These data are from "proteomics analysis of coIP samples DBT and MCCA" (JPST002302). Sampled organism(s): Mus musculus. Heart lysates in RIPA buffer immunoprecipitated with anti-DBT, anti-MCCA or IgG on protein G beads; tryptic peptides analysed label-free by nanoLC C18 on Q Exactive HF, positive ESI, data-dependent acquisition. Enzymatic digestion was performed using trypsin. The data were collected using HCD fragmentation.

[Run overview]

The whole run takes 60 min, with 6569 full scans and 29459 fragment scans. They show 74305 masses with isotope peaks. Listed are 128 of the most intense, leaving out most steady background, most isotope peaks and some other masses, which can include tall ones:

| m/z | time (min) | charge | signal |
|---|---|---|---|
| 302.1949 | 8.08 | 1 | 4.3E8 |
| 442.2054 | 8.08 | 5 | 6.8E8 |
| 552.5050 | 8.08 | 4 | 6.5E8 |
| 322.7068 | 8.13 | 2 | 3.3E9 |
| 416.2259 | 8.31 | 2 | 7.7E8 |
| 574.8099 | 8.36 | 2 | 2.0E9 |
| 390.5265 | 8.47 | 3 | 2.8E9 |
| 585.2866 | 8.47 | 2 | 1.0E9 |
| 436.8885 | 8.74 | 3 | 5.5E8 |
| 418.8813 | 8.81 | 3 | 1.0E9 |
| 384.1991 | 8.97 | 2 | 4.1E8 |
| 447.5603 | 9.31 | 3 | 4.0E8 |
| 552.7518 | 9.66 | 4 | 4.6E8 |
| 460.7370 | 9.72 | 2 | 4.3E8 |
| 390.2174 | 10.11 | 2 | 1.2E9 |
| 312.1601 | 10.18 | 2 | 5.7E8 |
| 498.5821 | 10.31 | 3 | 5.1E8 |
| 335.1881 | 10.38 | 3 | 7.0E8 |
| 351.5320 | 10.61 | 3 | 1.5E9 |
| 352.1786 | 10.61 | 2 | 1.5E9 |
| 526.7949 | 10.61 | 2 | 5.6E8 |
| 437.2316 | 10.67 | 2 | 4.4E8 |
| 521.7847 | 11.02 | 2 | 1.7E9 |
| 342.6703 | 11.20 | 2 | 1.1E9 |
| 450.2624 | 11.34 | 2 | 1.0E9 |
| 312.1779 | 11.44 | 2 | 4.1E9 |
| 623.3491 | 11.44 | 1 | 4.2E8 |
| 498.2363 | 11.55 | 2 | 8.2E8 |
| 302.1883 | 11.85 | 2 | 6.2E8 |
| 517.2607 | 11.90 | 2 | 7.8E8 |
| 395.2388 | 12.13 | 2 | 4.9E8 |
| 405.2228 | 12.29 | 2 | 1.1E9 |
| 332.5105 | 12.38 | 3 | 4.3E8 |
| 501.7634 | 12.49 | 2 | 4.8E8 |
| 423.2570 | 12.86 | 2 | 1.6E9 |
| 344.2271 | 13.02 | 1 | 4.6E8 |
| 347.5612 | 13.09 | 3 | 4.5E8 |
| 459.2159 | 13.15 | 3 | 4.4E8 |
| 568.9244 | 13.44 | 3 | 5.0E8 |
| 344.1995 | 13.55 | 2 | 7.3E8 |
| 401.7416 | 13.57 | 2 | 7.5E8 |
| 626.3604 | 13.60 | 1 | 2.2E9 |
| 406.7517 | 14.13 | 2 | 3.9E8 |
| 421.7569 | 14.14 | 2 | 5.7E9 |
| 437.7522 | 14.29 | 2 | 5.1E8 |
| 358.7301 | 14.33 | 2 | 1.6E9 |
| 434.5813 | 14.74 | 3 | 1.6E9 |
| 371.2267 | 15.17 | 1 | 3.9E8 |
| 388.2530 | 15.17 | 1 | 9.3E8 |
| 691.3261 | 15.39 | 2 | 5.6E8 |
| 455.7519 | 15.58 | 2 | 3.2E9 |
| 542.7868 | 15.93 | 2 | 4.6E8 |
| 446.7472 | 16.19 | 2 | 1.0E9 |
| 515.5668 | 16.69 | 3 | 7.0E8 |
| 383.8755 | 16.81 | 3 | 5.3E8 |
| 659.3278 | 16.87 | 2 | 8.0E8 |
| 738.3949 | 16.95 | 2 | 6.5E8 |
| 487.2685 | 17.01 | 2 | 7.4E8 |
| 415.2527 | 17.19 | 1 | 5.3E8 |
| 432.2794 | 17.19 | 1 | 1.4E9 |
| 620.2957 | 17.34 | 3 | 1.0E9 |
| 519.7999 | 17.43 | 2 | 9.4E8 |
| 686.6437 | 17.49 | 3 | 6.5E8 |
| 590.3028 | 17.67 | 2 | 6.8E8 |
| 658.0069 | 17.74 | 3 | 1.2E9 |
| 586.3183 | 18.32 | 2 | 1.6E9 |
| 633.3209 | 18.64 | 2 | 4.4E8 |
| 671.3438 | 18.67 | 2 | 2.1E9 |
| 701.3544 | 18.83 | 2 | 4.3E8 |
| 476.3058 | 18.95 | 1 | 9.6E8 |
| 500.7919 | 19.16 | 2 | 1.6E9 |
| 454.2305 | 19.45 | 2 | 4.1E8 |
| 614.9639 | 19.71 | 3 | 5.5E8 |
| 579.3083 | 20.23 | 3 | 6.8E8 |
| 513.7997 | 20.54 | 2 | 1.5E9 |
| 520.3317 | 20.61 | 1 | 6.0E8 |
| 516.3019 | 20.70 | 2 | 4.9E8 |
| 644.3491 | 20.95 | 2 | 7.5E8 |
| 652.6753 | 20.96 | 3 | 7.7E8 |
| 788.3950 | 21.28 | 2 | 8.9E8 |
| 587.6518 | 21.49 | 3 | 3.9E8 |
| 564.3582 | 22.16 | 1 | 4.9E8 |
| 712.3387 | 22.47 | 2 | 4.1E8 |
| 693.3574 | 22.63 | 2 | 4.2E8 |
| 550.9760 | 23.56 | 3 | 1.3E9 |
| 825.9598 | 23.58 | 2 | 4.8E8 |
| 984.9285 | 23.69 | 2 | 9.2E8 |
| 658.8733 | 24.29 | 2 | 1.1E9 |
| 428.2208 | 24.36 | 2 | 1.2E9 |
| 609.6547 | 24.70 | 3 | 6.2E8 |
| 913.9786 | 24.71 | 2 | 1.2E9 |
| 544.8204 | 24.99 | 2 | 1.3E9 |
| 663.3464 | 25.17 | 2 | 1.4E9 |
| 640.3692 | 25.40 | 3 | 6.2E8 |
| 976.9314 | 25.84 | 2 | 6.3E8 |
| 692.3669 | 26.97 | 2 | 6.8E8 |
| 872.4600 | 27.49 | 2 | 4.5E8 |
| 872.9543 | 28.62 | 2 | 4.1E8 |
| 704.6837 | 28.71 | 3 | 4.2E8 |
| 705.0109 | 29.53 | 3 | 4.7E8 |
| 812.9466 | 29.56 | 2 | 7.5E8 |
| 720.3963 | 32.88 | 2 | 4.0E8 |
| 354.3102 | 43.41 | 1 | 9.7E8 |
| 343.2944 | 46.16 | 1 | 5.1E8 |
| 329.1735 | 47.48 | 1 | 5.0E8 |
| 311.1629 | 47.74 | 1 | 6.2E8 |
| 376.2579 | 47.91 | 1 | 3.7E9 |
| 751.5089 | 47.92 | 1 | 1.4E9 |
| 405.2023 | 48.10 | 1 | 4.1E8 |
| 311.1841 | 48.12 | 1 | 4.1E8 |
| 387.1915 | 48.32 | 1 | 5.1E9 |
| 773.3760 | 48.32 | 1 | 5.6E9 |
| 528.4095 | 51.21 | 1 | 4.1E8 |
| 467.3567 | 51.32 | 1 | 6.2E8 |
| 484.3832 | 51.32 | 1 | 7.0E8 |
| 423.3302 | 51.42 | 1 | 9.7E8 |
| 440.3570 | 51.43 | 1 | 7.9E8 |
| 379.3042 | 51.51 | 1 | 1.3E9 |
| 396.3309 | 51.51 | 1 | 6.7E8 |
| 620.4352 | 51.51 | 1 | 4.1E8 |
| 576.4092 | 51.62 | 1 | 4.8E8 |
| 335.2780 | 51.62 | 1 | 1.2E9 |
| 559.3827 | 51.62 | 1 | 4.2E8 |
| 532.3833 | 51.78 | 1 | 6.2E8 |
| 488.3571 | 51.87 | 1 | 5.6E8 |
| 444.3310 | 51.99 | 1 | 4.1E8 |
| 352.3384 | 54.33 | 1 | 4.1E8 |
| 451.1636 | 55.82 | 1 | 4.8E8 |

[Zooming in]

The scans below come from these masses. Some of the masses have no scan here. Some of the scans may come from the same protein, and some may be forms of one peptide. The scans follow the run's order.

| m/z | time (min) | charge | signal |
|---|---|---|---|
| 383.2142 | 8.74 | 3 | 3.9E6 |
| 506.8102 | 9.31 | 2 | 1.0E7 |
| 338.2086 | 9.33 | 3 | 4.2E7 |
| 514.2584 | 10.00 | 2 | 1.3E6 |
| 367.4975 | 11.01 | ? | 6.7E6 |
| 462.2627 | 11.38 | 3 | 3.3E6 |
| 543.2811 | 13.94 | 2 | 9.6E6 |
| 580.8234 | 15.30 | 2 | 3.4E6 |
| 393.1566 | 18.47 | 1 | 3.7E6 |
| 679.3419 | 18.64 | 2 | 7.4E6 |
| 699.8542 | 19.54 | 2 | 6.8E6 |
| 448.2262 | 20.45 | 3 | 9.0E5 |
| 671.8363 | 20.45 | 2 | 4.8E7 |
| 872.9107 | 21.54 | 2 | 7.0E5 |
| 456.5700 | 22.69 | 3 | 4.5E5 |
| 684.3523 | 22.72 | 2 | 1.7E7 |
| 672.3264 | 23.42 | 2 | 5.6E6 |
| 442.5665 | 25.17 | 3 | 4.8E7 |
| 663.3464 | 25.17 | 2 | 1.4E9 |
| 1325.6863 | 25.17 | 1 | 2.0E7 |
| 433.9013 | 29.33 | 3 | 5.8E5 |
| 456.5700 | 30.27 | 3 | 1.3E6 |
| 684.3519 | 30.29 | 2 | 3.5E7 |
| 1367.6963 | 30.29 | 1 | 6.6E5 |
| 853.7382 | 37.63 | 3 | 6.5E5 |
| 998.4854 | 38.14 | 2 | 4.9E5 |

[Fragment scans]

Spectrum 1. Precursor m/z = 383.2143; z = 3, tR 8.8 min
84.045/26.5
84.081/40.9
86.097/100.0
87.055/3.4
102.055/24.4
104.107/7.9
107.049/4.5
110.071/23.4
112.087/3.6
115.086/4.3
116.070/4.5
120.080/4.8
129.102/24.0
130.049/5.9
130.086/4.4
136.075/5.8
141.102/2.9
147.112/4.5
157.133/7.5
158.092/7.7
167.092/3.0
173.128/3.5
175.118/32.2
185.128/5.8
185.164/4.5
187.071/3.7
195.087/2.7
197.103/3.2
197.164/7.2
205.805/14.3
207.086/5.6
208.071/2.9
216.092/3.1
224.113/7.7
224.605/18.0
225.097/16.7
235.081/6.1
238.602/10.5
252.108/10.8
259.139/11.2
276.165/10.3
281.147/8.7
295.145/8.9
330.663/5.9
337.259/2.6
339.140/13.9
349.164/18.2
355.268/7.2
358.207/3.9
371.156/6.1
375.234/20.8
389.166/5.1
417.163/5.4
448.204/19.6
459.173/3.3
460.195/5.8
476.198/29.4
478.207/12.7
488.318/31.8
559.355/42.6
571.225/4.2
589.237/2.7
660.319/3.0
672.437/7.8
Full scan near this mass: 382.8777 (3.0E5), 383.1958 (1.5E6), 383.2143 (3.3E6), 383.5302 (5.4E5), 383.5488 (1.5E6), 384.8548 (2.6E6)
Call: SHNHLALVTR [almost certain]
From: ADAMTS-like 5 (Adamtsl5, D3Z689)
Ion assignments: 86.097 = imm L/I | 87.055 = imm N | 110.071 = imm H | 112.087 = imm R-NH3 | 157.133 = internal-LA-CO | 158.092 = y1-NH3 | 175.118 = y1 | 185.128 = internal-LA | 197.103 = a2 | 207.086 = b2-H2O | 224.113 = internal-HN-CO | 225.097 = b2 | 238.602 = b4++ | 252.108 = internal-HN | 259.139 = y2-NH3 | 276.165 = y2 | 295.145 = b5++ | 330.663 = b6++ | 339.140 = b3 | 358.207 = y3-NH3 | 375.234 = y3 | 389.166 = internal-HNH | 448.204 = a4 | 459.173 = b4-NH3 | 476.198 = b4 | 488.318 = y4 | 559.355 = y5 | 660.319 = b6 | 672.437 = y6

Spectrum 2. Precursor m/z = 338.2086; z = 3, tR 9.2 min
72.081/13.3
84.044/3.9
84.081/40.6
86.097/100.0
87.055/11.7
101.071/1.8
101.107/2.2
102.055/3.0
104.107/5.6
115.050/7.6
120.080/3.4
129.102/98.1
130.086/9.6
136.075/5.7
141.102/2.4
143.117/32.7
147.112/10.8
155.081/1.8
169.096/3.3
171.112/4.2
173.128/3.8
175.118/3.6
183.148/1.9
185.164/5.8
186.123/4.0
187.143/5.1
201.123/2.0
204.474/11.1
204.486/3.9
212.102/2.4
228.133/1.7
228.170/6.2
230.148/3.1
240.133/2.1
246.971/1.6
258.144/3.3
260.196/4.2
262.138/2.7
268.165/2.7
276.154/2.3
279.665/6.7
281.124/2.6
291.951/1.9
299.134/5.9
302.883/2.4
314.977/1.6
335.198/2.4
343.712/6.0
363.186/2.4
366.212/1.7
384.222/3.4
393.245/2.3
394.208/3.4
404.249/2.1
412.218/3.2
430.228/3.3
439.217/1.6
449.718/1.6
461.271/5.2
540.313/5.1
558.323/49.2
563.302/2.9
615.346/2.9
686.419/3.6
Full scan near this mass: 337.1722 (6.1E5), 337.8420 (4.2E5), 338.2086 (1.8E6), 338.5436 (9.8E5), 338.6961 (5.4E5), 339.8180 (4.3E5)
Call: GGLVKPGGSLK [almost certain]
From: Ig heavy chain V region 5-76 (P18529)
Ion assignments: 72.081 = imm V | 84.081 = imm K-NH3 | 86.097 = imm L/I | 87.055 = a2 | 101.107 = imm K | 115.050 = b2 | 129.102 = y1-H2O | 130.086 = y1-NH3 | 143.117 = internal-GL-CO | 147.112 = y1 | 155.081 = internal-PG | 171.112 = internal-GL | 173.128 = internal-SL-CO | 201.123 = internal-SL | 212.102 = internal-PGG | 228.133 = b3 | 228.170 = internal-VK | 240.133 = internal-GSL-H2O | 258.144 = internal-GSL | 260.196 = y2 | 268.165 = b6-NH3++ | 279.665 = y6++ | 299.134 = internal-PGGS | 335.198 = y7-NH3++ | 343.712 = y7++ | 393.245 = y8++ | 404.249 = y4 | 412.218 = internal-PGGSL | 461.271 = y5 | 540.313 = y6-H2O | 558.323 = y6 | 686.419 = y7

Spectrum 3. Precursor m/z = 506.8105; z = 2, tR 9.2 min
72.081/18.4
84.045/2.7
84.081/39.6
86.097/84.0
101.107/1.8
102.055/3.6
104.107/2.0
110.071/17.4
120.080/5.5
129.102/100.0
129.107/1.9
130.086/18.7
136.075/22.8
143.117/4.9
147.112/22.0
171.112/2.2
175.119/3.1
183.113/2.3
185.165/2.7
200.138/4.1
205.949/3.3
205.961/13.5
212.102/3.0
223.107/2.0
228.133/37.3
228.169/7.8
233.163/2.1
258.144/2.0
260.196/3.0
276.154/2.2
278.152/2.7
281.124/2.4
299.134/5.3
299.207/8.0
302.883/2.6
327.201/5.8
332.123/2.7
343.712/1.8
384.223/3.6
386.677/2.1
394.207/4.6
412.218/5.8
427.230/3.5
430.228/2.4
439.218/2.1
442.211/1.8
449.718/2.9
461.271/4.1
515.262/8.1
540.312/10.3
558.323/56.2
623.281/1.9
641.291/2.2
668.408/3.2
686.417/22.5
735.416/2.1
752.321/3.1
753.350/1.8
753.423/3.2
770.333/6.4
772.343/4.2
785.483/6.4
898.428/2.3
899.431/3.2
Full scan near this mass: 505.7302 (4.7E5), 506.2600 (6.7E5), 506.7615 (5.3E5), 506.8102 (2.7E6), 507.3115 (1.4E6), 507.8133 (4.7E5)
Same neutral mass as scan 2, at another charge and at about the same time. Shared peaks include that scan's b3, y1, y2, y5, y6, y7 and y7++.
Call: GGLVKPGGSLK [almost certain]
From: Ig heavy chain V region 5-76 (P18529)
Ion assignments: 72.081 = imm V | 84.081 = imm K-NH3 | 86.097 = imm L/I | 101.107 = imm K | 129.102 = y1-H2O | 130.086 = y1-NH3 | 143.117 = internal-GL-CO | 147.112 = y1 | 171.112 = internal-GL | 200.138 = a3 | 212.102 = internal-PGG | 228.133 = b3 | 228.169 = internal-VK | 258.144 = internal-GSL | 260.196 = y2 | 299.134 = internal-PGGS | 299.207 = a4 | 327.201 = b4 | 343.712 = y7++ | 412.218 = internal-PGGSL | 461.271 = y5 | 540.312 = y6-H2O | 558.323 = y6 | 668.408 = y7-H2O | 686.417 = y7 | 735.416 = b9-H2O | 753.423 = b9 | 785.483 = y8

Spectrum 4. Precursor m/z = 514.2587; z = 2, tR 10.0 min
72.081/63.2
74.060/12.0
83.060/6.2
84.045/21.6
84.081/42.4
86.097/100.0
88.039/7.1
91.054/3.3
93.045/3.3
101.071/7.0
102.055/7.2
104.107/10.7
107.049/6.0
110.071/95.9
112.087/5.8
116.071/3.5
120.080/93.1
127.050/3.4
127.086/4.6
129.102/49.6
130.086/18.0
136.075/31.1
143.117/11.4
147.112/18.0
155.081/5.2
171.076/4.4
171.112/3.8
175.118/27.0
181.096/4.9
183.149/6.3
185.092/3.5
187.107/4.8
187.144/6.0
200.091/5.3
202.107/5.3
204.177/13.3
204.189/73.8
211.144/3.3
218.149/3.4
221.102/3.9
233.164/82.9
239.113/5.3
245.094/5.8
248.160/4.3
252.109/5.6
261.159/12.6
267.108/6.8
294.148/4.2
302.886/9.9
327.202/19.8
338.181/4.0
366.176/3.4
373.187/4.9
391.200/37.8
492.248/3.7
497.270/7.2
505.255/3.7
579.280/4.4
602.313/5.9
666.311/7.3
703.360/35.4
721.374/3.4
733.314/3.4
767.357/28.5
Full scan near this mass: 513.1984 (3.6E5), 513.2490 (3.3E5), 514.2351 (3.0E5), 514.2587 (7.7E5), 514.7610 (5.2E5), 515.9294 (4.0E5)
Call: FITSSTPM[+15.9949]K [almost certain]
From: FAD-dependent oxidoreductase domain-containing protein 1 (Foxred1, Q3TQB2)
Ion assignments: 74.060 = imm T | 84.081 = imm K-NH3 | 86.097 = imm L/I | 120.080 = imm F | 129.102 = y1-H2O | 130.086 = y1-NH3 | 147.112 = y1 | 233.164 = a2 | 261.159 = b2 | 294.148 = y2 | 327.202 = y3-CH4SO | 373.187 = y3-H2O | 391.200 = y3 | 492.248 = y4 | 505.255 = prec-H2O++ | 579.280 = y5 | 602.313 = y6-CH4SO | 666.311 = y6 | 703.360 = y7-CH4SO | 767.357 = y7

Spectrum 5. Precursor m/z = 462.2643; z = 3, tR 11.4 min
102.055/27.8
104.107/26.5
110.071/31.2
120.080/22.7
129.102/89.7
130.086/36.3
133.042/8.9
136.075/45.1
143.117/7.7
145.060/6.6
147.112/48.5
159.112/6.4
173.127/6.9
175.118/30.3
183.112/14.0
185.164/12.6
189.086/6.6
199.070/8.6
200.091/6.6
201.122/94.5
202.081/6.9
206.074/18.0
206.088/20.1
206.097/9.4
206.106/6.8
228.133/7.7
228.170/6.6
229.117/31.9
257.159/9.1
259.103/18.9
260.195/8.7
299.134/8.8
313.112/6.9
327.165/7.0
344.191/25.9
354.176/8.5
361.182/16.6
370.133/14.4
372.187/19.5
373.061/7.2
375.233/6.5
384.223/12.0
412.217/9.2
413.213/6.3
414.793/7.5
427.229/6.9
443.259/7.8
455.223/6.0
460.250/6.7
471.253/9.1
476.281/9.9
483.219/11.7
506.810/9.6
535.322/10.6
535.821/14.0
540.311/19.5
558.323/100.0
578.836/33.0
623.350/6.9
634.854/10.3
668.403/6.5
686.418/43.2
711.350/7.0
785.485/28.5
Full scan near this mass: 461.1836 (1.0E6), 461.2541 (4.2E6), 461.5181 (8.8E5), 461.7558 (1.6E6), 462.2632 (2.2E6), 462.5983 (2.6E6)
Against scan 3, the neutral mass is about 372.16 Da heavier. Shared peaks include that scan's y1, y2, y6, y7 and y8.
Call: VESGGGLVKPGGSLK [almost certain]
From: Ig heavy chain V region 5-76 (P18529)
Ion assignments: 102.055 = imm E | 129.102 = y1-H2O | 130.086 = y1-NH3 | 145.060 = internal-SG | 147.112 = y1 | 201.122 = a2 | 202.081 = internal-SGG | 228.133 = internal-GGL | 228.170 = internal-VK | 229.117 = b2 | 259.103 = internal-SGGG | 260.195 = y2 | 299.134 = internal-PGGS | 412.217 = internal-PGGSL | 443.259 = y5-H2O | 506.810 = y11++ | 535.322 = y12++ | 535.821 = y12++ iso1 | 540.311 = y6-H2O | 558.323 = y6 | 578.836 = y13++ | 668.403 = y7-H2O | 686.418 = y7 | 785.485 = y8

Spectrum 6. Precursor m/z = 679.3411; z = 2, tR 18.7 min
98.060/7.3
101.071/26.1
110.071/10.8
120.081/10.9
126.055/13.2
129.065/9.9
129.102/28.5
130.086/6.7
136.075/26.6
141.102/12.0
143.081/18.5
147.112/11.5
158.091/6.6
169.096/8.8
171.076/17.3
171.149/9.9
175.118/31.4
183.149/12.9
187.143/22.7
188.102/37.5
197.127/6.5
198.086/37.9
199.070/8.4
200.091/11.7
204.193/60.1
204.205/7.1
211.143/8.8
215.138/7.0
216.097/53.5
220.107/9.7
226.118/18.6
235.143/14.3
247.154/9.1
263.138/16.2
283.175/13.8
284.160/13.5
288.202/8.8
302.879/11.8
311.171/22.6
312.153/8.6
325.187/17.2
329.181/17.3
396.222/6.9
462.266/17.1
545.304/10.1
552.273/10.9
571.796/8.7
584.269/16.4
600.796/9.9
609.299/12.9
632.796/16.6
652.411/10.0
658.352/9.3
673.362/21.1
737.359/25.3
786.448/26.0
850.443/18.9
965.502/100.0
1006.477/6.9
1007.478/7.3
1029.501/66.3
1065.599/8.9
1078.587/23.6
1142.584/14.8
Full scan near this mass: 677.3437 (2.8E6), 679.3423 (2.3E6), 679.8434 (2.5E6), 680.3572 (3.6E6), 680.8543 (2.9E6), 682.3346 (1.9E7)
Call: NTLYLQM[+31.9898]SSLR [highly likely]
From: Ig heavy chain V region 5-76 (P18529)
Ion assignments: 101.071 = imm Q | 136.075 = imm Y | 158.091 = y1-NH3 | 175.118 = y1 | 188.102 = a2 | 198.086 = b2-H2O | 199.070 = b2-NH3 | 216.097 = b2 | 288.202 = y2 | 311.171 = b3-H2O | 312.153 = b3-NH3 | 329.181 = b3 | 462.266 = y4 | 571.796 = y9++ | 1029.501 = y8 | 1142.584 = y9

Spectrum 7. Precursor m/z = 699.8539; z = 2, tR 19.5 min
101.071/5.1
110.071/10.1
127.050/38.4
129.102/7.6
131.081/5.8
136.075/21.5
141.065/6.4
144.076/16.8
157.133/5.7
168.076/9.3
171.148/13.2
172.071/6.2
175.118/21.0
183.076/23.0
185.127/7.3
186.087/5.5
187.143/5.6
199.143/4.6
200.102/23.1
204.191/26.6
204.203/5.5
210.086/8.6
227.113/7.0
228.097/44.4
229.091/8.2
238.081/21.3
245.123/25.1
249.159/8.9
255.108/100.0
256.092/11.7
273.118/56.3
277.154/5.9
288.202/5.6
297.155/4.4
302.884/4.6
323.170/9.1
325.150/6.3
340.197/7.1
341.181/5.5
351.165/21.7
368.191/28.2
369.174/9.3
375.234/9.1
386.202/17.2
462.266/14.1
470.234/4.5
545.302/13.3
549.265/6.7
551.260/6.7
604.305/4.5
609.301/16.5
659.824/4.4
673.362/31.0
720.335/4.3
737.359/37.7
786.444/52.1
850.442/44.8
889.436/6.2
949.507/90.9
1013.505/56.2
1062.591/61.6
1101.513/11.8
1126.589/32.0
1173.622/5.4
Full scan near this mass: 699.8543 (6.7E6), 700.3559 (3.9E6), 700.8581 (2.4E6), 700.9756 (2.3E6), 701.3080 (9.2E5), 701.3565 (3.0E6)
Relative to scan 6, the neutral mass is about 41.03 Da heavier. The peaks in common include that scan's y1, y2 and y4.
Call: [+57.0215]-NTLYLQM[+15.9949]SSLR [highly likely]
From: Ig heavy chain V region 5-76 (P18529)
Ion assignments: 101.071 = imm Q | 136.075 = imm Y | 144.076 = a1 | 172.071 = b1 | 175.118 = y1 | 245.123 = a2 | 249.159 = internal-LY-CO | 255.108 = b2-H2O | 256.092 = b2-NH3 | 273.118 = b2 | 277.154 = internal-LY | 288.202 = y2 | 368.191 = b3-H2O | 369.174 = b3-NH3 | 375.234 = y3 | 386.202 = b3 | 462.266 = y4 | 545.302 = y5-CH4SO | 549.265 = b4 | 609.301 = y5 | 673.362 = y6-CH4SO | 720.335 = y6-NH3 | 737.359 = y6 | 786.444 = y7-CH4SO | 850.442 = y7 | 949.507 = y8-CH4SO | 1013.505 = y8 | 1062.591 = y9-CH4SO | 1126.589 = y9

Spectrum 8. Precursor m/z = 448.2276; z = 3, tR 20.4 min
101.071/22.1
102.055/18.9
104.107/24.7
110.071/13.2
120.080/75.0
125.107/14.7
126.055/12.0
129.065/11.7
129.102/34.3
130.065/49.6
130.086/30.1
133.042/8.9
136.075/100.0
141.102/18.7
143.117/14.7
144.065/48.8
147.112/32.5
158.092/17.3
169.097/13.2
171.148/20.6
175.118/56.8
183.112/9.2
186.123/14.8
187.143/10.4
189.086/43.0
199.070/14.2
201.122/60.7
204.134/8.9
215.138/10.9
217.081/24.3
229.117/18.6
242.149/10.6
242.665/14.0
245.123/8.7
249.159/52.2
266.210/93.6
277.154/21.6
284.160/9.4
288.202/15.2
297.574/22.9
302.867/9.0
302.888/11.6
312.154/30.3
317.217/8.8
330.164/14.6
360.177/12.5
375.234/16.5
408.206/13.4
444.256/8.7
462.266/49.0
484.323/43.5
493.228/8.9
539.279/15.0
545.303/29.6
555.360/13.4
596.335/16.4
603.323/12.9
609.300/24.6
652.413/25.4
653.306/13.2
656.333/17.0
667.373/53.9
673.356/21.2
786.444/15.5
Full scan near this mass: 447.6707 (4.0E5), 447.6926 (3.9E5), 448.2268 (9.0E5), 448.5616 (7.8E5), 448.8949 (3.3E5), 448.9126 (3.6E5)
Relative to scan 7, the neutral mass is about 56.03 Da lighter. Shared peaks include that scan's y1, y2, y3, y4 and y5. Moved by the same mass: scan 7's b2 to 217.081, b3 to 330.164, b4 to 493.228.
Call: N[+0.9840]TLYLQM[+15.9949]SSLR [almost certain]
From: Ig heavy chain V region 5-76 (P18529)
Ion assignments: 101.071 = imm Q | 136.075 = imm Y | 158.092 = y1-NH3 | 175.118 = y1 | 189.086 = a2 | 199.070 = b2-H2O | 217.081 = b2 | 288.202 = y2 | 312.154 = b3-H2O | 330.164 = b3 | 360.177 = y6-H2O++ | 375.234 = y3 | 444.256 = y4-H2O | 462.266 = y4 | 493.228 = b4 | 545.303 = y5-CH4SO | 609.300 = y5 | 673.356 = y6-CH4SO | 786.444 = y7-CH4SO

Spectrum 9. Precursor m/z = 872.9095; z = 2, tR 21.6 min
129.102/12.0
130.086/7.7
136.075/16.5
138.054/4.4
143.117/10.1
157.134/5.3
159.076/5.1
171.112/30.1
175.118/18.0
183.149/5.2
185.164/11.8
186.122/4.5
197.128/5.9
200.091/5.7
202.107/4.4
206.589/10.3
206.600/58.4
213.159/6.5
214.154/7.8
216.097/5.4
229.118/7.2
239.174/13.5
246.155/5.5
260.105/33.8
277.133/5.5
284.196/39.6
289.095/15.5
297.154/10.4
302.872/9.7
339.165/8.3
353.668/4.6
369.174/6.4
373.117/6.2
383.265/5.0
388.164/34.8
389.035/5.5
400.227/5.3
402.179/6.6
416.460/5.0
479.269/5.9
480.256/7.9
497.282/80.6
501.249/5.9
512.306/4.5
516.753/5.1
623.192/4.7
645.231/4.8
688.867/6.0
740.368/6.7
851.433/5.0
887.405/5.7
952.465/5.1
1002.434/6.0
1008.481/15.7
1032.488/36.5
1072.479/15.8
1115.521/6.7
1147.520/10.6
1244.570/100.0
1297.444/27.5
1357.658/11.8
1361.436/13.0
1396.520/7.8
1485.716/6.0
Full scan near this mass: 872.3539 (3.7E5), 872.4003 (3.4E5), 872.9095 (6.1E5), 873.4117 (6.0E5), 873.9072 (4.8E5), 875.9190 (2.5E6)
Call: VC[+57.0215]QLPDC[+57.0215]PPGTTPFR [highly likely]
From: ADAMTS-like 5 (Adamtsl5, D3Z689)
Ion assignments: 175.118 = y1 | 260.105 = b2 | 373.117 = internal-PDC[+57.0215] | 388.164 = b3 | 402.179 = internal-C[+57.0215]QL | 501.249 = b4 | 516.753 = y9++ | 1032.488 = y9 | 1147.520 = y10 | 1244.570 = y11 | 1357.658 = y12 | 1485.716 = y13

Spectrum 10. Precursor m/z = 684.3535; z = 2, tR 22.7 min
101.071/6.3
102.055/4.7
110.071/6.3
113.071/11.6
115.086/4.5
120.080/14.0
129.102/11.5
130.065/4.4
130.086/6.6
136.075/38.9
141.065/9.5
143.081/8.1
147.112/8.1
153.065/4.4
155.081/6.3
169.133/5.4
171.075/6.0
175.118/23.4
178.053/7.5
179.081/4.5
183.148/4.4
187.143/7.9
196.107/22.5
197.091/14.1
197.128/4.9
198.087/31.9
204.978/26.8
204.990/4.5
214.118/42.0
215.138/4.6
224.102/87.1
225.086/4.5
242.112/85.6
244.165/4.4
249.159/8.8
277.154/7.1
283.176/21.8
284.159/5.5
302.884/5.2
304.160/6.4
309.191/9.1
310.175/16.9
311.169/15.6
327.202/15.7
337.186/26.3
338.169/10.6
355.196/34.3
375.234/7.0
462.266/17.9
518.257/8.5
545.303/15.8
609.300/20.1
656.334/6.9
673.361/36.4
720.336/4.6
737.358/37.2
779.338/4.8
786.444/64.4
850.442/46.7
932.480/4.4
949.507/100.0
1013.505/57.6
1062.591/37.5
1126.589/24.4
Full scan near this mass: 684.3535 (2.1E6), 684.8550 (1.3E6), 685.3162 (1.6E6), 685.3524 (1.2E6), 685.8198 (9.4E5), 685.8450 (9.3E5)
Compared with scan 7, this peptide measures about 31.00 Da lighter. Shared peaks include that scan's y1, y3, y4, y5, y6, y7, y8 and y9. Moved by the same mass: that scan's b1 to 141.065, b2 to 242.112, b3 to 355.196, b4 to 518.257.
Call: [+26.0157]-NTLYLQM[+15.9949]SSLR [highly likely]
From: Ig heavy chain V region 5-76 (P18529)
Ion assignments: 101.071 = imm Q | 113.071 = a1 | 136.075 = imm Y | 141.065 = b1 | 175.118 = y1 | 187.143 = internal-TL-CO | 197.128 = internal-TL-H2O | 214.118 = a2 | 215.138 = internal-TL | 224.102 = b2-H2O | 225.086 = b2-NH3 | 242.112 = b2 | 249.159 = internal-LY-CO | 277.154 = internal-LY | 327.202 = a3 | 337.186 = b3-H2O | 338.169 = b3-NH3 | 355.196 = b3 | 375.234 = y3 | 462.266 = y4 | 518.257 = b4 | 545.303 = y5-CH4SO | 609.300 = y5 | 673.361 = y6-CH4SO | 720.336 = y6-NH3 | 737.358 = y6 | 786.444 = y7-CH4SO | 850.442 = y7 | 949.507 = y8-CH4SO | 1013.505 = y8 | 1062.591 = y9-CH4SO | 1126.589 = y9

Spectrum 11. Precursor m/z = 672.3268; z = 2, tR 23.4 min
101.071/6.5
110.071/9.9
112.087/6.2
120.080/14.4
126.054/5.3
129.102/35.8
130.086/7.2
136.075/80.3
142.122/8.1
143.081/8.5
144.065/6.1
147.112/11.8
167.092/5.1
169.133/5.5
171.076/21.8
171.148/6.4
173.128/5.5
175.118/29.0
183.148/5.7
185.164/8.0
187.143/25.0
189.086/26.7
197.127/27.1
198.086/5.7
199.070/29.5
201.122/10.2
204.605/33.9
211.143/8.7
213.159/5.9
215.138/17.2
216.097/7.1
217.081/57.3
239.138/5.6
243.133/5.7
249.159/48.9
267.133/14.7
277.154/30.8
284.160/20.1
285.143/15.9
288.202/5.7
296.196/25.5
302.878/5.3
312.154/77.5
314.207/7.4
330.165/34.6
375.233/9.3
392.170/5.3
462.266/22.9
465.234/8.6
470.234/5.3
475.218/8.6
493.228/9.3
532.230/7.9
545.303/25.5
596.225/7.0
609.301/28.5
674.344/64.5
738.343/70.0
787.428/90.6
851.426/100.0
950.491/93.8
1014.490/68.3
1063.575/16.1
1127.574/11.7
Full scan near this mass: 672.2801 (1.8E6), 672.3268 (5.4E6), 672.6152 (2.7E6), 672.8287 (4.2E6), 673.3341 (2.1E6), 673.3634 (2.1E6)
Against scan 8, this peptide measures about 0.98 Da heavier. The peaks in common include scan 8's b2, b3, b4, y1, y2, y3, y4 and y5.
Call: N[+0.9840]TLYLQ[+0.9840]M[+15.9949]SSLR [almost certain]
From: Ig heavy chain V region 5-76 (P18529)
Ion assignments: 112.087 = imm R-NH3 | 136.075 = imm Y | 173.128 = internal-SL-CO | 175.118 = y1 | 187.143 = internal-TL-CO | 189.086 = a2 | 197.127 = internal-TL-H2O | 199.070 = b2-H2O | 201.122 = internal-SL | 215.138 = internal-TL | 217.081 = b2 | 243.133 = internal-LQ[+0.9840] | 249.159 = internal-LY-CO | 277.154 = internal-LY | 288.202 = y2 | 312.154 = b3-H2O | 330.165 = b3 | 375.233 = y3 | 462.266 = y4 | 465.234 = a4 | 475.218 = b4-H2O | 493.228 = b4 | 545.303 = y5-CH4SO | 609.301 = y5 | 674.344 = y6-CH4SO | 738.343 = y6 | 787.428 = y7-CH4SO | 851.426 = y7 | 950.491 = y8-CH4SO | 1014.490 = y8 | 1063.575 = y9-CH4SO | 1127.574 = y9

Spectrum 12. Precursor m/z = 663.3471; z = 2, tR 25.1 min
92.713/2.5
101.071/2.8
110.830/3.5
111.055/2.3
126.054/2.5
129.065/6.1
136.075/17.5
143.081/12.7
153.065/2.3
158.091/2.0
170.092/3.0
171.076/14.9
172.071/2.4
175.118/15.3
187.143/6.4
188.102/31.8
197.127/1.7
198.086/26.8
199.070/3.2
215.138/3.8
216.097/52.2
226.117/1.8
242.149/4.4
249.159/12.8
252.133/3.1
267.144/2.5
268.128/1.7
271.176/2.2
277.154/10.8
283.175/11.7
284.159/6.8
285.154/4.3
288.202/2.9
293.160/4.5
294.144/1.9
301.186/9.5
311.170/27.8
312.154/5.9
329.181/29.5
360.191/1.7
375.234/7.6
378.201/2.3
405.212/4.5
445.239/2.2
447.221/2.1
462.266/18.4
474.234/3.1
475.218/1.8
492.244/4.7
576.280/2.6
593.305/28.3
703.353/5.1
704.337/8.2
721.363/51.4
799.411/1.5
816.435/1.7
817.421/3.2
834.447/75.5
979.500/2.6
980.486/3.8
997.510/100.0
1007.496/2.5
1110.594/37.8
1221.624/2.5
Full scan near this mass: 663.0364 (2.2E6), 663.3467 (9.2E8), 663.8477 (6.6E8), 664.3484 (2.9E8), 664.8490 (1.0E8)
Compared with scan 6, the neutral mass is about 31.99 Da lighter. The peaks in common include scan 6's b2, b3, y1, y2 and y4. Moved by the same mass: scan 6's y8 to 997.510, y9 to 1110.594.
Call: NTLYLQMSSLR [almost certain]
From: Ig heavy chain V region 5-76 (P18529)
Ion assignments: 101.071 = imm Q | 136.075 = imm Y | 158.091 = y1-NH3 | 175.118 = y1 | 187.143 = internal-TL-CO | 188.102 = a2 | 197.127 = internal-TL-H2O | 198.086 = b2-H2O | 199.070 = b2-NH3 | 215.138 = internal-TL | 216.097 = b2 | 242.149 = internal-LQ | 249.159 = internal-LY-CO | 271.176 = y2-NH3 | 277.154 = internal-LY | 288.202 = y2 | 301.186 = a3 | 311.170 = b3-H2O | 312.154 = b3-NH3 | 329.181 = b3 | 360.191 = internal-TLY-H2O | 375.234 = y3 | 378.201 = internal-TLY | 405.212 = internal-YLQ | 445.239 = y4-NH3 | 462.266 = y4 | 474.234 = b4-H2O | 475.218 = b4-NH3 | 492.244 = b4 | 576.280 = y5-NH3 | 593.305 = y5 | 703.353 = y6-H2O | 704.337 = y6-NH3 | 721.363 = y6 | 816.435 = y7-H2O | 817.421 = y7-NH3 | 834.447 = y7 | 979.500 = y8-H2O | 980.486 = y8-NH3 | 997.510 = y8 | 1110.594 = y9

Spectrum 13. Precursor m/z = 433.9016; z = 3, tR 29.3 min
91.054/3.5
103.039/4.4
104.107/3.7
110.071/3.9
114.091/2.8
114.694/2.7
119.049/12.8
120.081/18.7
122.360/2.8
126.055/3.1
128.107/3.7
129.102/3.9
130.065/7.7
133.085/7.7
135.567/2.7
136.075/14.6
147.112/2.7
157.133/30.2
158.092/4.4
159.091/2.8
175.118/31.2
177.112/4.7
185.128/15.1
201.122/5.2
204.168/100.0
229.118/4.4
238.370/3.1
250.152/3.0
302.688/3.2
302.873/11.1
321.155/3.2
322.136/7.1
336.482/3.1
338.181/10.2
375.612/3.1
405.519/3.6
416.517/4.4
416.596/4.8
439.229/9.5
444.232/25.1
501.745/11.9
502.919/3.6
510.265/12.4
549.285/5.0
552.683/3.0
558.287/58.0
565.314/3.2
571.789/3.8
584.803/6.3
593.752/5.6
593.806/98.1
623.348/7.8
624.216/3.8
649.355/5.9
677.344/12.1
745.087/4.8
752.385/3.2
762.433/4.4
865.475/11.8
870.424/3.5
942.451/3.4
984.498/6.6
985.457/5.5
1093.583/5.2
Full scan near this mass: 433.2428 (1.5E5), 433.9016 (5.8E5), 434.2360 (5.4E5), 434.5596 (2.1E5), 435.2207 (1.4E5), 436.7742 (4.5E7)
Call: LALDLEIATYR with a sodium ion in place of a proton (+21.982 Da) (unlocalised) [more likely than not]; or LALDIEIATYR with a sodium ion in place of a proton (+21.982 Da); the site is not settled [less likely]
Leucine and isoleucine cannot be told apart here.
From: Keratin, type II cytoskeletal 1 (KRT1, P04264, Homo sapiens) (or a close relative), a common contaminant
Ion assignments (first sequence): 136.075 = imm Y | 157.133 = a2 | 158.092 = y1-NH3 | 175.118 = y1 | 185.128 = b2 | 321.155 = y2-NH3 | 322.136 = internal-ALD[+21.9819] | 338.181 = y2 | 439.229 = y3 | 501.745 = y8++ | 510.265 = y4 | 549.285 = y9-H2O++ | 558.287 = y9++ | 584.803 = y10-H2O++ | 593.806 = y10++ | 623.348 = y5 | 649.355 = a6 | 677.344 = b6 | 752.385 = y6 | 865.475 = y7 | 985.457 = y8-NH3

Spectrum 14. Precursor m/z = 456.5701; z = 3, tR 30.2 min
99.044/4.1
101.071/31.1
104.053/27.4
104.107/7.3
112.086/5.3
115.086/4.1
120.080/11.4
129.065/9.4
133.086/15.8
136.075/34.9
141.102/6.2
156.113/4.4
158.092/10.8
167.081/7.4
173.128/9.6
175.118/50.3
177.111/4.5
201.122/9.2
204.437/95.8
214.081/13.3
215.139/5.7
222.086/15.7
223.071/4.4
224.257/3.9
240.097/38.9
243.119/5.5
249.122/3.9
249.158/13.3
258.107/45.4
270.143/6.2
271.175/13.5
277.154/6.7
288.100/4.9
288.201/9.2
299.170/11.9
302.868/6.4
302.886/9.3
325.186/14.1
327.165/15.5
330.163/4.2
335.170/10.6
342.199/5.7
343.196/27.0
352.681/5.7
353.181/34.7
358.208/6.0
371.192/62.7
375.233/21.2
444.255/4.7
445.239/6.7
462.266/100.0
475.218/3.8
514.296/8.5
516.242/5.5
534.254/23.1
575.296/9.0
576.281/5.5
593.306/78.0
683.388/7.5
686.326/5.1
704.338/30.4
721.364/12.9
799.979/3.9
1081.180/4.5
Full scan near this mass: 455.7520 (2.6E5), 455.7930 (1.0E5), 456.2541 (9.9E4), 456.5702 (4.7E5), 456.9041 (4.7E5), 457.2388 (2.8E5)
Relative to scan 12, the neutral mass is about 42.01 Da heavier. The peaks in common include scan 12's y1, y2, y3, y4, y5 and y6. Shifted by that mass: scan 12's b2 to 258.107, b3 to 371.192, b4 to 534.254.
Call: [+42.0106]-NTLYLQMSSLR [highly likely]
From: Ig heavy chain V region 5-76 (P18529)
Ion assignments: 101.071 = imm Q | 104.053 = imm M | 112.086 = imm R-NH3 | 129.065 = a1 | 136.075 = imm Y | 158.092 = y1-NH3 | 173.128 = internal-SL-CO | 175.118 = y1 | 201.122 = internal-SL | 215.139 = internal-TL | 240.097 = b2-H2O | 249.158 = internal-LY-CO | 258.107 = b2 | 271.175 = y2-NH3 | 277.154 = internal-LY | 288.201 = y2 | 343.196 = a3 | 353.181 = b3-H2O | 358.208 = y3-NH3 | 371.192 = b3 | 375.233 = y3 | 444.255 = y4-H2O | 445.239 = y4-NH3 | 462.266 = y4 | 516.242 = b4-H2O | 534.254 = b4 | 575.296 = y5-H2O | 576.281 = y5-NH3 | 593.306 = y5 | 704.338 = y6-NH3 | 721.364 = y6

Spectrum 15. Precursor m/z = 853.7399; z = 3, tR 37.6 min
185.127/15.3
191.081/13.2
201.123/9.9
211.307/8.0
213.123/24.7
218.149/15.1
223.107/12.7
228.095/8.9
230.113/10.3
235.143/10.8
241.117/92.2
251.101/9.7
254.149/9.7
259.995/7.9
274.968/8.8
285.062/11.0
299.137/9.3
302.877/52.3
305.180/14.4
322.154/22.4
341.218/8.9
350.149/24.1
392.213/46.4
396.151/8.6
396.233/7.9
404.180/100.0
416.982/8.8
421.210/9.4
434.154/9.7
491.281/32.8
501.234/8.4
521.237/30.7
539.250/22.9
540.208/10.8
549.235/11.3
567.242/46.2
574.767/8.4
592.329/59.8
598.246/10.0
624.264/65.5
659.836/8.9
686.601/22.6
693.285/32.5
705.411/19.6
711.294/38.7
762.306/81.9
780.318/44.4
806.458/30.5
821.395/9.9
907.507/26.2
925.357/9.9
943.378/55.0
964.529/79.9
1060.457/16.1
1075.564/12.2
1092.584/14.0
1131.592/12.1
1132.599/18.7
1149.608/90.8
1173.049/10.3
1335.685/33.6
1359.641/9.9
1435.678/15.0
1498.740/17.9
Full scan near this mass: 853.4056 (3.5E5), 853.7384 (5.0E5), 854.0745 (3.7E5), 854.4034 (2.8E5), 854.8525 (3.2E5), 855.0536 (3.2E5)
Call: N[+0.9840]LLYGGYYDYWGQGTTITVSSAK as its M+1 isotope [highly likely]
From: Igh protein (Igh, Q505N9)
Ion assignments: 201.123 = a2 | 218.149 = y2 | 305.180 = y3 | 392.213 = y4 | 491.281 = y5 | 592.329 = y6 | 659.836 = y13-NH3++ | 705.411 = y7 | 806.458 = y8 | 907.507 = y9 | 964.529 = y10 | 1060.457 = b9 | 1075.564 = y11-NH3 | 1092.584 = y11 | 1131.592 = y12-H2O | 1132.599 = y12-H2O iso1 | 1149.608 = y12 | 1335.685 = y13 | 1498.740 = y14

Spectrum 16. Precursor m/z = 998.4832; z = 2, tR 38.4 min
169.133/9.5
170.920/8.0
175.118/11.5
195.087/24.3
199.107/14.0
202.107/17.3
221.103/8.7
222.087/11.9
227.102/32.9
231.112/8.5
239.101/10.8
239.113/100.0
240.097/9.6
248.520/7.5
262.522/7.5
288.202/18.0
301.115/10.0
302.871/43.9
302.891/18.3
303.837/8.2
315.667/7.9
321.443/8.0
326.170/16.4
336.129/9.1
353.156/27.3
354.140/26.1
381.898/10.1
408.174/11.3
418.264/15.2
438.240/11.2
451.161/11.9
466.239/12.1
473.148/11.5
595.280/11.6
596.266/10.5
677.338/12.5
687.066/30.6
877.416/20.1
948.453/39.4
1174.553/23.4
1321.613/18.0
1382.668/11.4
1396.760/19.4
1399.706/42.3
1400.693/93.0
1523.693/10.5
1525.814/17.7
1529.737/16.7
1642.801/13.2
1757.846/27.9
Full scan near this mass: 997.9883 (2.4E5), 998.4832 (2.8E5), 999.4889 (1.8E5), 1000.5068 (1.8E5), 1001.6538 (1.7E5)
Call: none found

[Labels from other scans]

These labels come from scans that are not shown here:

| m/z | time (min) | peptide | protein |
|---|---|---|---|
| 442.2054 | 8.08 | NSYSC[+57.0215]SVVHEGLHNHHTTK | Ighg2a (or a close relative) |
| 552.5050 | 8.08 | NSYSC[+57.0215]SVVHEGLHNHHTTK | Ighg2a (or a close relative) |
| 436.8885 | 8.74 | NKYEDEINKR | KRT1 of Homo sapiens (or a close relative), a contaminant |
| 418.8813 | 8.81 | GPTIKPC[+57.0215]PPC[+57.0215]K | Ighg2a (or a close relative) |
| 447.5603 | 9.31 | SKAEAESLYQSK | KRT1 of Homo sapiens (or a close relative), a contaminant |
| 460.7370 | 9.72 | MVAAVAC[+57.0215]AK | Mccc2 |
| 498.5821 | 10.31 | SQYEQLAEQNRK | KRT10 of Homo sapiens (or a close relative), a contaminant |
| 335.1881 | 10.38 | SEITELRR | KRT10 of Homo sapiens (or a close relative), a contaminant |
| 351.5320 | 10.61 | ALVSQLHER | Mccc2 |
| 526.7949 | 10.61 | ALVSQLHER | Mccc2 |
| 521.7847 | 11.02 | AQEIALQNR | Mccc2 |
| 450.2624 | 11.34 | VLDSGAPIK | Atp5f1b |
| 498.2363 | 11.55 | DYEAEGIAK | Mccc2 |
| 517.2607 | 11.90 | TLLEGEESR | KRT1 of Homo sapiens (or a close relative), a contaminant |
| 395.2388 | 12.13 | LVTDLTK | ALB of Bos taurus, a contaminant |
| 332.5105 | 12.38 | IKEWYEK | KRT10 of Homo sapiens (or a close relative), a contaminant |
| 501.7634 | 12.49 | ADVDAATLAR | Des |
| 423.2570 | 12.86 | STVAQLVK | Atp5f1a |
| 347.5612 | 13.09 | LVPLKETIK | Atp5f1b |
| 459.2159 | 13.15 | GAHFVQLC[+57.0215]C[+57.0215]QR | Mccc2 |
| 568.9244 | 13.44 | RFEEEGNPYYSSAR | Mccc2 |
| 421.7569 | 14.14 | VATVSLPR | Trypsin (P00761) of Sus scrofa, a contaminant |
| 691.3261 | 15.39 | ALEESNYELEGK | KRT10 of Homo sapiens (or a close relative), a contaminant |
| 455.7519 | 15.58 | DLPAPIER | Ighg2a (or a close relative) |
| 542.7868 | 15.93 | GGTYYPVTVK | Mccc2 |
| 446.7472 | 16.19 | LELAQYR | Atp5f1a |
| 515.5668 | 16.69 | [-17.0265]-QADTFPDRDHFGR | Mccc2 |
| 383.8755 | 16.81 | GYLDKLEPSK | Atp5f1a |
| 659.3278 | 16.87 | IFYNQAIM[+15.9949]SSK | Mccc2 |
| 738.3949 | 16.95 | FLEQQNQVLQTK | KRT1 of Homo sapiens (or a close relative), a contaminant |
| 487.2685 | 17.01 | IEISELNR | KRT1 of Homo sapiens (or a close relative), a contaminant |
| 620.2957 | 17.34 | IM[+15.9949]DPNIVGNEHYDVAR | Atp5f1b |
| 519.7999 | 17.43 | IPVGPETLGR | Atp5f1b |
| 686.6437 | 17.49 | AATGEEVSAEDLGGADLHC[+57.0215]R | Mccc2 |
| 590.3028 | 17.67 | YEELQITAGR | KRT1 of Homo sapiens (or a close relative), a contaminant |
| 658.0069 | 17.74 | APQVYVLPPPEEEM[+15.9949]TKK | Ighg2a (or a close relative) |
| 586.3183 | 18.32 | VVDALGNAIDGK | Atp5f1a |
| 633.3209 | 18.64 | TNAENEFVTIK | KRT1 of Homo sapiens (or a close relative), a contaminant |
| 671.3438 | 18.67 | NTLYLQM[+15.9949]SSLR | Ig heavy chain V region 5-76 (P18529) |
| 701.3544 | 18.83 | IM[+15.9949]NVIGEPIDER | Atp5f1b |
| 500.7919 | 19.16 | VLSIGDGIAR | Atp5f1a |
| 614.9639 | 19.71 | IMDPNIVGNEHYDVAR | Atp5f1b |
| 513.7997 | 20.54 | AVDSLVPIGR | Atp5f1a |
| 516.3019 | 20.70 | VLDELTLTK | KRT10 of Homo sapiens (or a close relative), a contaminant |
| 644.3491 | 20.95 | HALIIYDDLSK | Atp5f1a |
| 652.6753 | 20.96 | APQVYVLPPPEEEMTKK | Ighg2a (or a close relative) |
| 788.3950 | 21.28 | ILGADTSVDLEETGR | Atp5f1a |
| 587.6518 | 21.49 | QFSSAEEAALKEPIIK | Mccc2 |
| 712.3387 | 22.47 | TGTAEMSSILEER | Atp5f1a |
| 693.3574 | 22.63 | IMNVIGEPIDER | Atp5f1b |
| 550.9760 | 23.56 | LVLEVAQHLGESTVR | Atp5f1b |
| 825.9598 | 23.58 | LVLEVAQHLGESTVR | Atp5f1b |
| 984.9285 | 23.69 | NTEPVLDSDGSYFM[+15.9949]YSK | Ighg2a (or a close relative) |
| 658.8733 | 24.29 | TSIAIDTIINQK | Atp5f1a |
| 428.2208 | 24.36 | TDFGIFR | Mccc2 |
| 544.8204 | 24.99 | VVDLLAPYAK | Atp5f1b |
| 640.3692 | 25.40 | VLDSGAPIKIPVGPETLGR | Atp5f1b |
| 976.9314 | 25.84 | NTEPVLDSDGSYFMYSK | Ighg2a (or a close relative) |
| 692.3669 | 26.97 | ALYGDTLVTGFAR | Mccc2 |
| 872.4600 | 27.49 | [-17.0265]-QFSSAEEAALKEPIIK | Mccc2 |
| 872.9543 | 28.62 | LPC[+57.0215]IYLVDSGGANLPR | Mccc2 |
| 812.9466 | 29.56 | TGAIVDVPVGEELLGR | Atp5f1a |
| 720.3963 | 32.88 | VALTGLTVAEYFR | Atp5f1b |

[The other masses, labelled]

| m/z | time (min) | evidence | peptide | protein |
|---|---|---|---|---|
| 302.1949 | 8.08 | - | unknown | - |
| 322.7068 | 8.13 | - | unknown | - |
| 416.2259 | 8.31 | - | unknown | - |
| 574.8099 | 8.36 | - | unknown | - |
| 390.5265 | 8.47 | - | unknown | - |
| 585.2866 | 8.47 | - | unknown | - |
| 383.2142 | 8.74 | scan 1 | SHNHLALVTR | Adamtsl5 |
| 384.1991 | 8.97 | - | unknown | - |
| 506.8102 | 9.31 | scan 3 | GGLVKPGGSLK | Ig heavy chain V region 5-76 (P18529) |
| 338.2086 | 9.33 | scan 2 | GGLVKPGGSLK | Ig heavy chain V region 5-76 (P18529) |
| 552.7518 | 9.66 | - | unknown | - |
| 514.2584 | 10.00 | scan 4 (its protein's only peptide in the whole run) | FITSSTPM[+15.9949]K | Foxred1 (rests on one peptide) |
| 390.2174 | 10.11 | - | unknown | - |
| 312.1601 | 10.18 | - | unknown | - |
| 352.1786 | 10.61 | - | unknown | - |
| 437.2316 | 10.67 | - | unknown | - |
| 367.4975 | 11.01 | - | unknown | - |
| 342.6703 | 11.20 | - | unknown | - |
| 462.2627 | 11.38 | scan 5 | VESGGGLVKPGGSLK | Ig heavy chain V region 5-76 (P18529) |
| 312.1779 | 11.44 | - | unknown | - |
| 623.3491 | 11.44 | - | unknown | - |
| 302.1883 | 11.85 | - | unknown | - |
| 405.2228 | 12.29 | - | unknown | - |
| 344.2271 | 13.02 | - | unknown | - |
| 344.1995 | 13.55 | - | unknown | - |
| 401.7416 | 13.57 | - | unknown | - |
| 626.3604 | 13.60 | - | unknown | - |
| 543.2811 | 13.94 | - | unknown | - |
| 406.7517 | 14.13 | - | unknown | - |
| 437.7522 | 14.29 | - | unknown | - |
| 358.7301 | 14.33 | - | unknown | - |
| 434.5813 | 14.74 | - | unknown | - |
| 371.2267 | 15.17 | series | likely a PEG-type polymer or detergent, one of a series 44.026 Da apart in neutral mass | - |
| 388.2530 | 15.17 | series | likely a PEG-type polymer or detergent, one of a series 44.026 Da apart in neutral mass | - |
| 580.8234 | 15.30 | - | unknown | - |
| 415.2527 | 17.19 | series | likely a PEG-type polymer or detergent, one of a series 44.026 Da apart in neutral mass | - |
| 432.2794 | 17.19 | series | likely a PEG-type polymer or detergent, one of a series 44.026 Da apart in neutral mass | - |
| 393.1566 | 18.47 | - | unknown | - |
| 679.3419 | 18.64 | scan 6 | NTLYLQM[+31.9898]SSLR | Ig heavy chain V region 5-76 (P18529) |
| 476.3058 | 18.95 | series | likely a PEG-type polymer or detergent, one of a series 44.026 Da apart in neutral mass | - |
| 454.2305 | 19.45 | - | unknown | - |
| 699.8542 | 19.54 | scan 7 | [+57.0215]-NTLYLQM[+15.9949]SSLR | Ig heavy chain V region 5-76 (P18529) |
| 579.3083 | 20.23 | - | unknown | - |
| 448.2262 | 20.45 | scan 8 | N[+0.9840]TLYLQM[+15.9949]SSLR | Ig heavy chain V region 5-76 (P18529) |
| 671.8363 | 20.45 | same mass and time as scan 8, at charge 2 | N[+0.9840]TLYLQM[+15.9949]SSLR | Ig heavy chain V region 5-76 (P18529) |
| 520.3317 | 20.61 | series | likely a PEG-type polymer or detergent, one of a series 44.026 Da apart in neutral mass | - |
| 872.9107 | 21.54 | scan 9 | VC[+57.0215]QLPDC[+57.0215]PPGTTPFR | Adamtsl5 |
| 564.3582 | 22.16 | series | likely a PEG-type polymer or detergent, one of a series 44.026 Da apart in neutral mass | - |
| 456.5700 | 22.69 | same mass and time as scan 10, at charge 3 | [+26.0157]-NTLYLQM[+15.9949]SSLR | Ig heavy chain V region 5-76 (P18529) |
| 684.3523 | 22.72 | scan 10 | [+26.0157]-NTLYLQM[+15.9949]SSLR | Ig heavy chain V region 5-76 (P18529) |
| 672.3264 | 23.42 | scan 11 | N[+0.9840]TLYLQ[+0.9840]M[+15.9949]SSLR | Ig heavy chain V region 5-76 (P18529) |
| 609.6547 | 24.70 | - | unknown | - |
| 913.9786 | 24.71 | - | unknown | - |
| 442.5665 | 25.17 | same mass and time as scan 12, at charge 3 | NTLYLQMSSLR | Ig heavy chain V region 5-76 (P18529) |
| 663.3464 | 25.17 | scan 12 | NTLYLQMSSLR | Ig heavy chain V region 5-76 (P18529) |
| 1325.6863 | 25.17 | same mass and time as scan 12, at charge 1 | NTLYLQMSSLR | Ig heavy chain V region 5-76 (P18529) |
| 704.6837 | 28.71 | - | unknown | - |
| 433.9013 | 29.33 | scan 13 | LALDLEIATYR plus a sodium ion in place of a proton (+21.982 Da), site not determined (I or L uncertain) | KRT1 of Homo sapiens (or a close relative), a contaminant |
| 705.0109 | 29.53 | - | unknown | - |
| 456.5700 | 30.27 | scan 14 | [+42.0106]-NTLYLQMSSLR | Ig heavy chain V region 5-76 (P18529) |
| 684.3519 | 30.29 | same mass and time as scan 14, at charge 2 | [+42.0106]-NTLYLQMSSLR | Ig heavy chain V region 5-76 (P18529) |
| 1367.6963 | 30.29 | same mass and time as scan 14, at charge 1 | [+42.0106]-NTLYLQMSSLR | Ig heavy chain V region 5-76 (P18529) |
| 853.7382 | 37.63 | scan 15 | N[+0.9840]LLYGGYYDYWGQGTTITVSSAK as its M+1 isotope | Igh |
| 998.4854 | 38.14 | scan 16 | unknown | - |
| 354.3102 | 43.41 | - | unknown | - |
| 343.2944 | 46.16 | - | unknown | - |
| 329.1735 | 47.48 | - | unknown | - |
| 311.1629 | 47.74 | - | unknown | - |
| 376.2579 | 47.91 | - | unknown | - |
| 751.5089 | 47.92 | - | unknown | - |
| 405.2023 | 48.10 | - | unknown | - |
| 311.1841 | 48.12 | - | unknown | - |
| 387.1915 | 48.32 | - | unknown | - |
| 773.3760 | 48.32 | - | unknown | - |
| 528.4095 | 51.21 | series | likely a PEG-type polymer or detergent, one of a series 44.026 Da apart in neutral mass | - |
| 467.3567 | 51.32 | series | likely a PEG-type polymer or detergent, one of a series 44.026 Da apart in neutral mass | - |
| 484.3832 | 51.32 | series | likely a PEG-type polymer or detergent, one of a series 44.026 Da apart in neutral mass | - |
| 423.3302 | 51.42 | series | likely a PEG-type polymer or detergent, one of a series 44.026 Da apart in neutral mass | - |
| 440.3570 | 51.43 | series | likely a PEG-type polymer or detergent, one of a series 44.026 Da apart in neutral mass | - |
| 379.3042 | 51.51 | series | likely a PEG-type polymer or detergent, one of a series 44.026 Da apart in neutral mass | - |
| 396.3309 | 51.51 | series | likely a PEG-type polymer or detergent, one of a series 44.026 Da apart in neutral mass | - |
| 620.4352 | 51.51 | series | likely a PEG-type polymer or detergent, one of a series 44.026 Da apart in neutral mass | - |
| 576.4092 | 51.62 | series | likely a PEG-type polymer or detergent, one of a series 44.026 Da apart in neutral mass | - |
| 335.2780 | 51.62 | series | likely a PEG-type polymer or detergent, one of a series 44.026 Da apart in neutral mass | - |
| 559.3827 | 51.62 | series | likely a PEG-type polymer or detergent, one of a series 44.026 Da apart in neutral mass | - |
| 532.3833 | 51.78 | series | likely a PEG-type polymer or detergent, one of a series 44.026 Da apart in neutral mass | - |
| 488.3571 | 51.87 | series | likely a PEG-type polymer or detergent, one of a series 44.026 Da apart in neutral mass | - |
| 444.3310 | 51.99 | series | likely a PEG-type polymer or detergent, one of a series 44.026 Da apart in neutral mass | - |
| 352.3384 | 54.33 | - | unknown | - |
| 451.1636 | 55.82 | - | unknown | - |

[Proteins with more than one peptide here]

- Scans 1 and 9: 2 peptides of ADAMTS-like 5 (Adamtsl5, D3Z689). These scans cover residues 91-105 and 236-245 of its 485 residues.
- Scans 2, 3, 5, 6, 7, 8, 10, 11, 12 and 14: 3 peptides of Ig heavy chain V region 5-76 (P18529). These scans cover residues 24-38 and 96-106 of its 117 residues.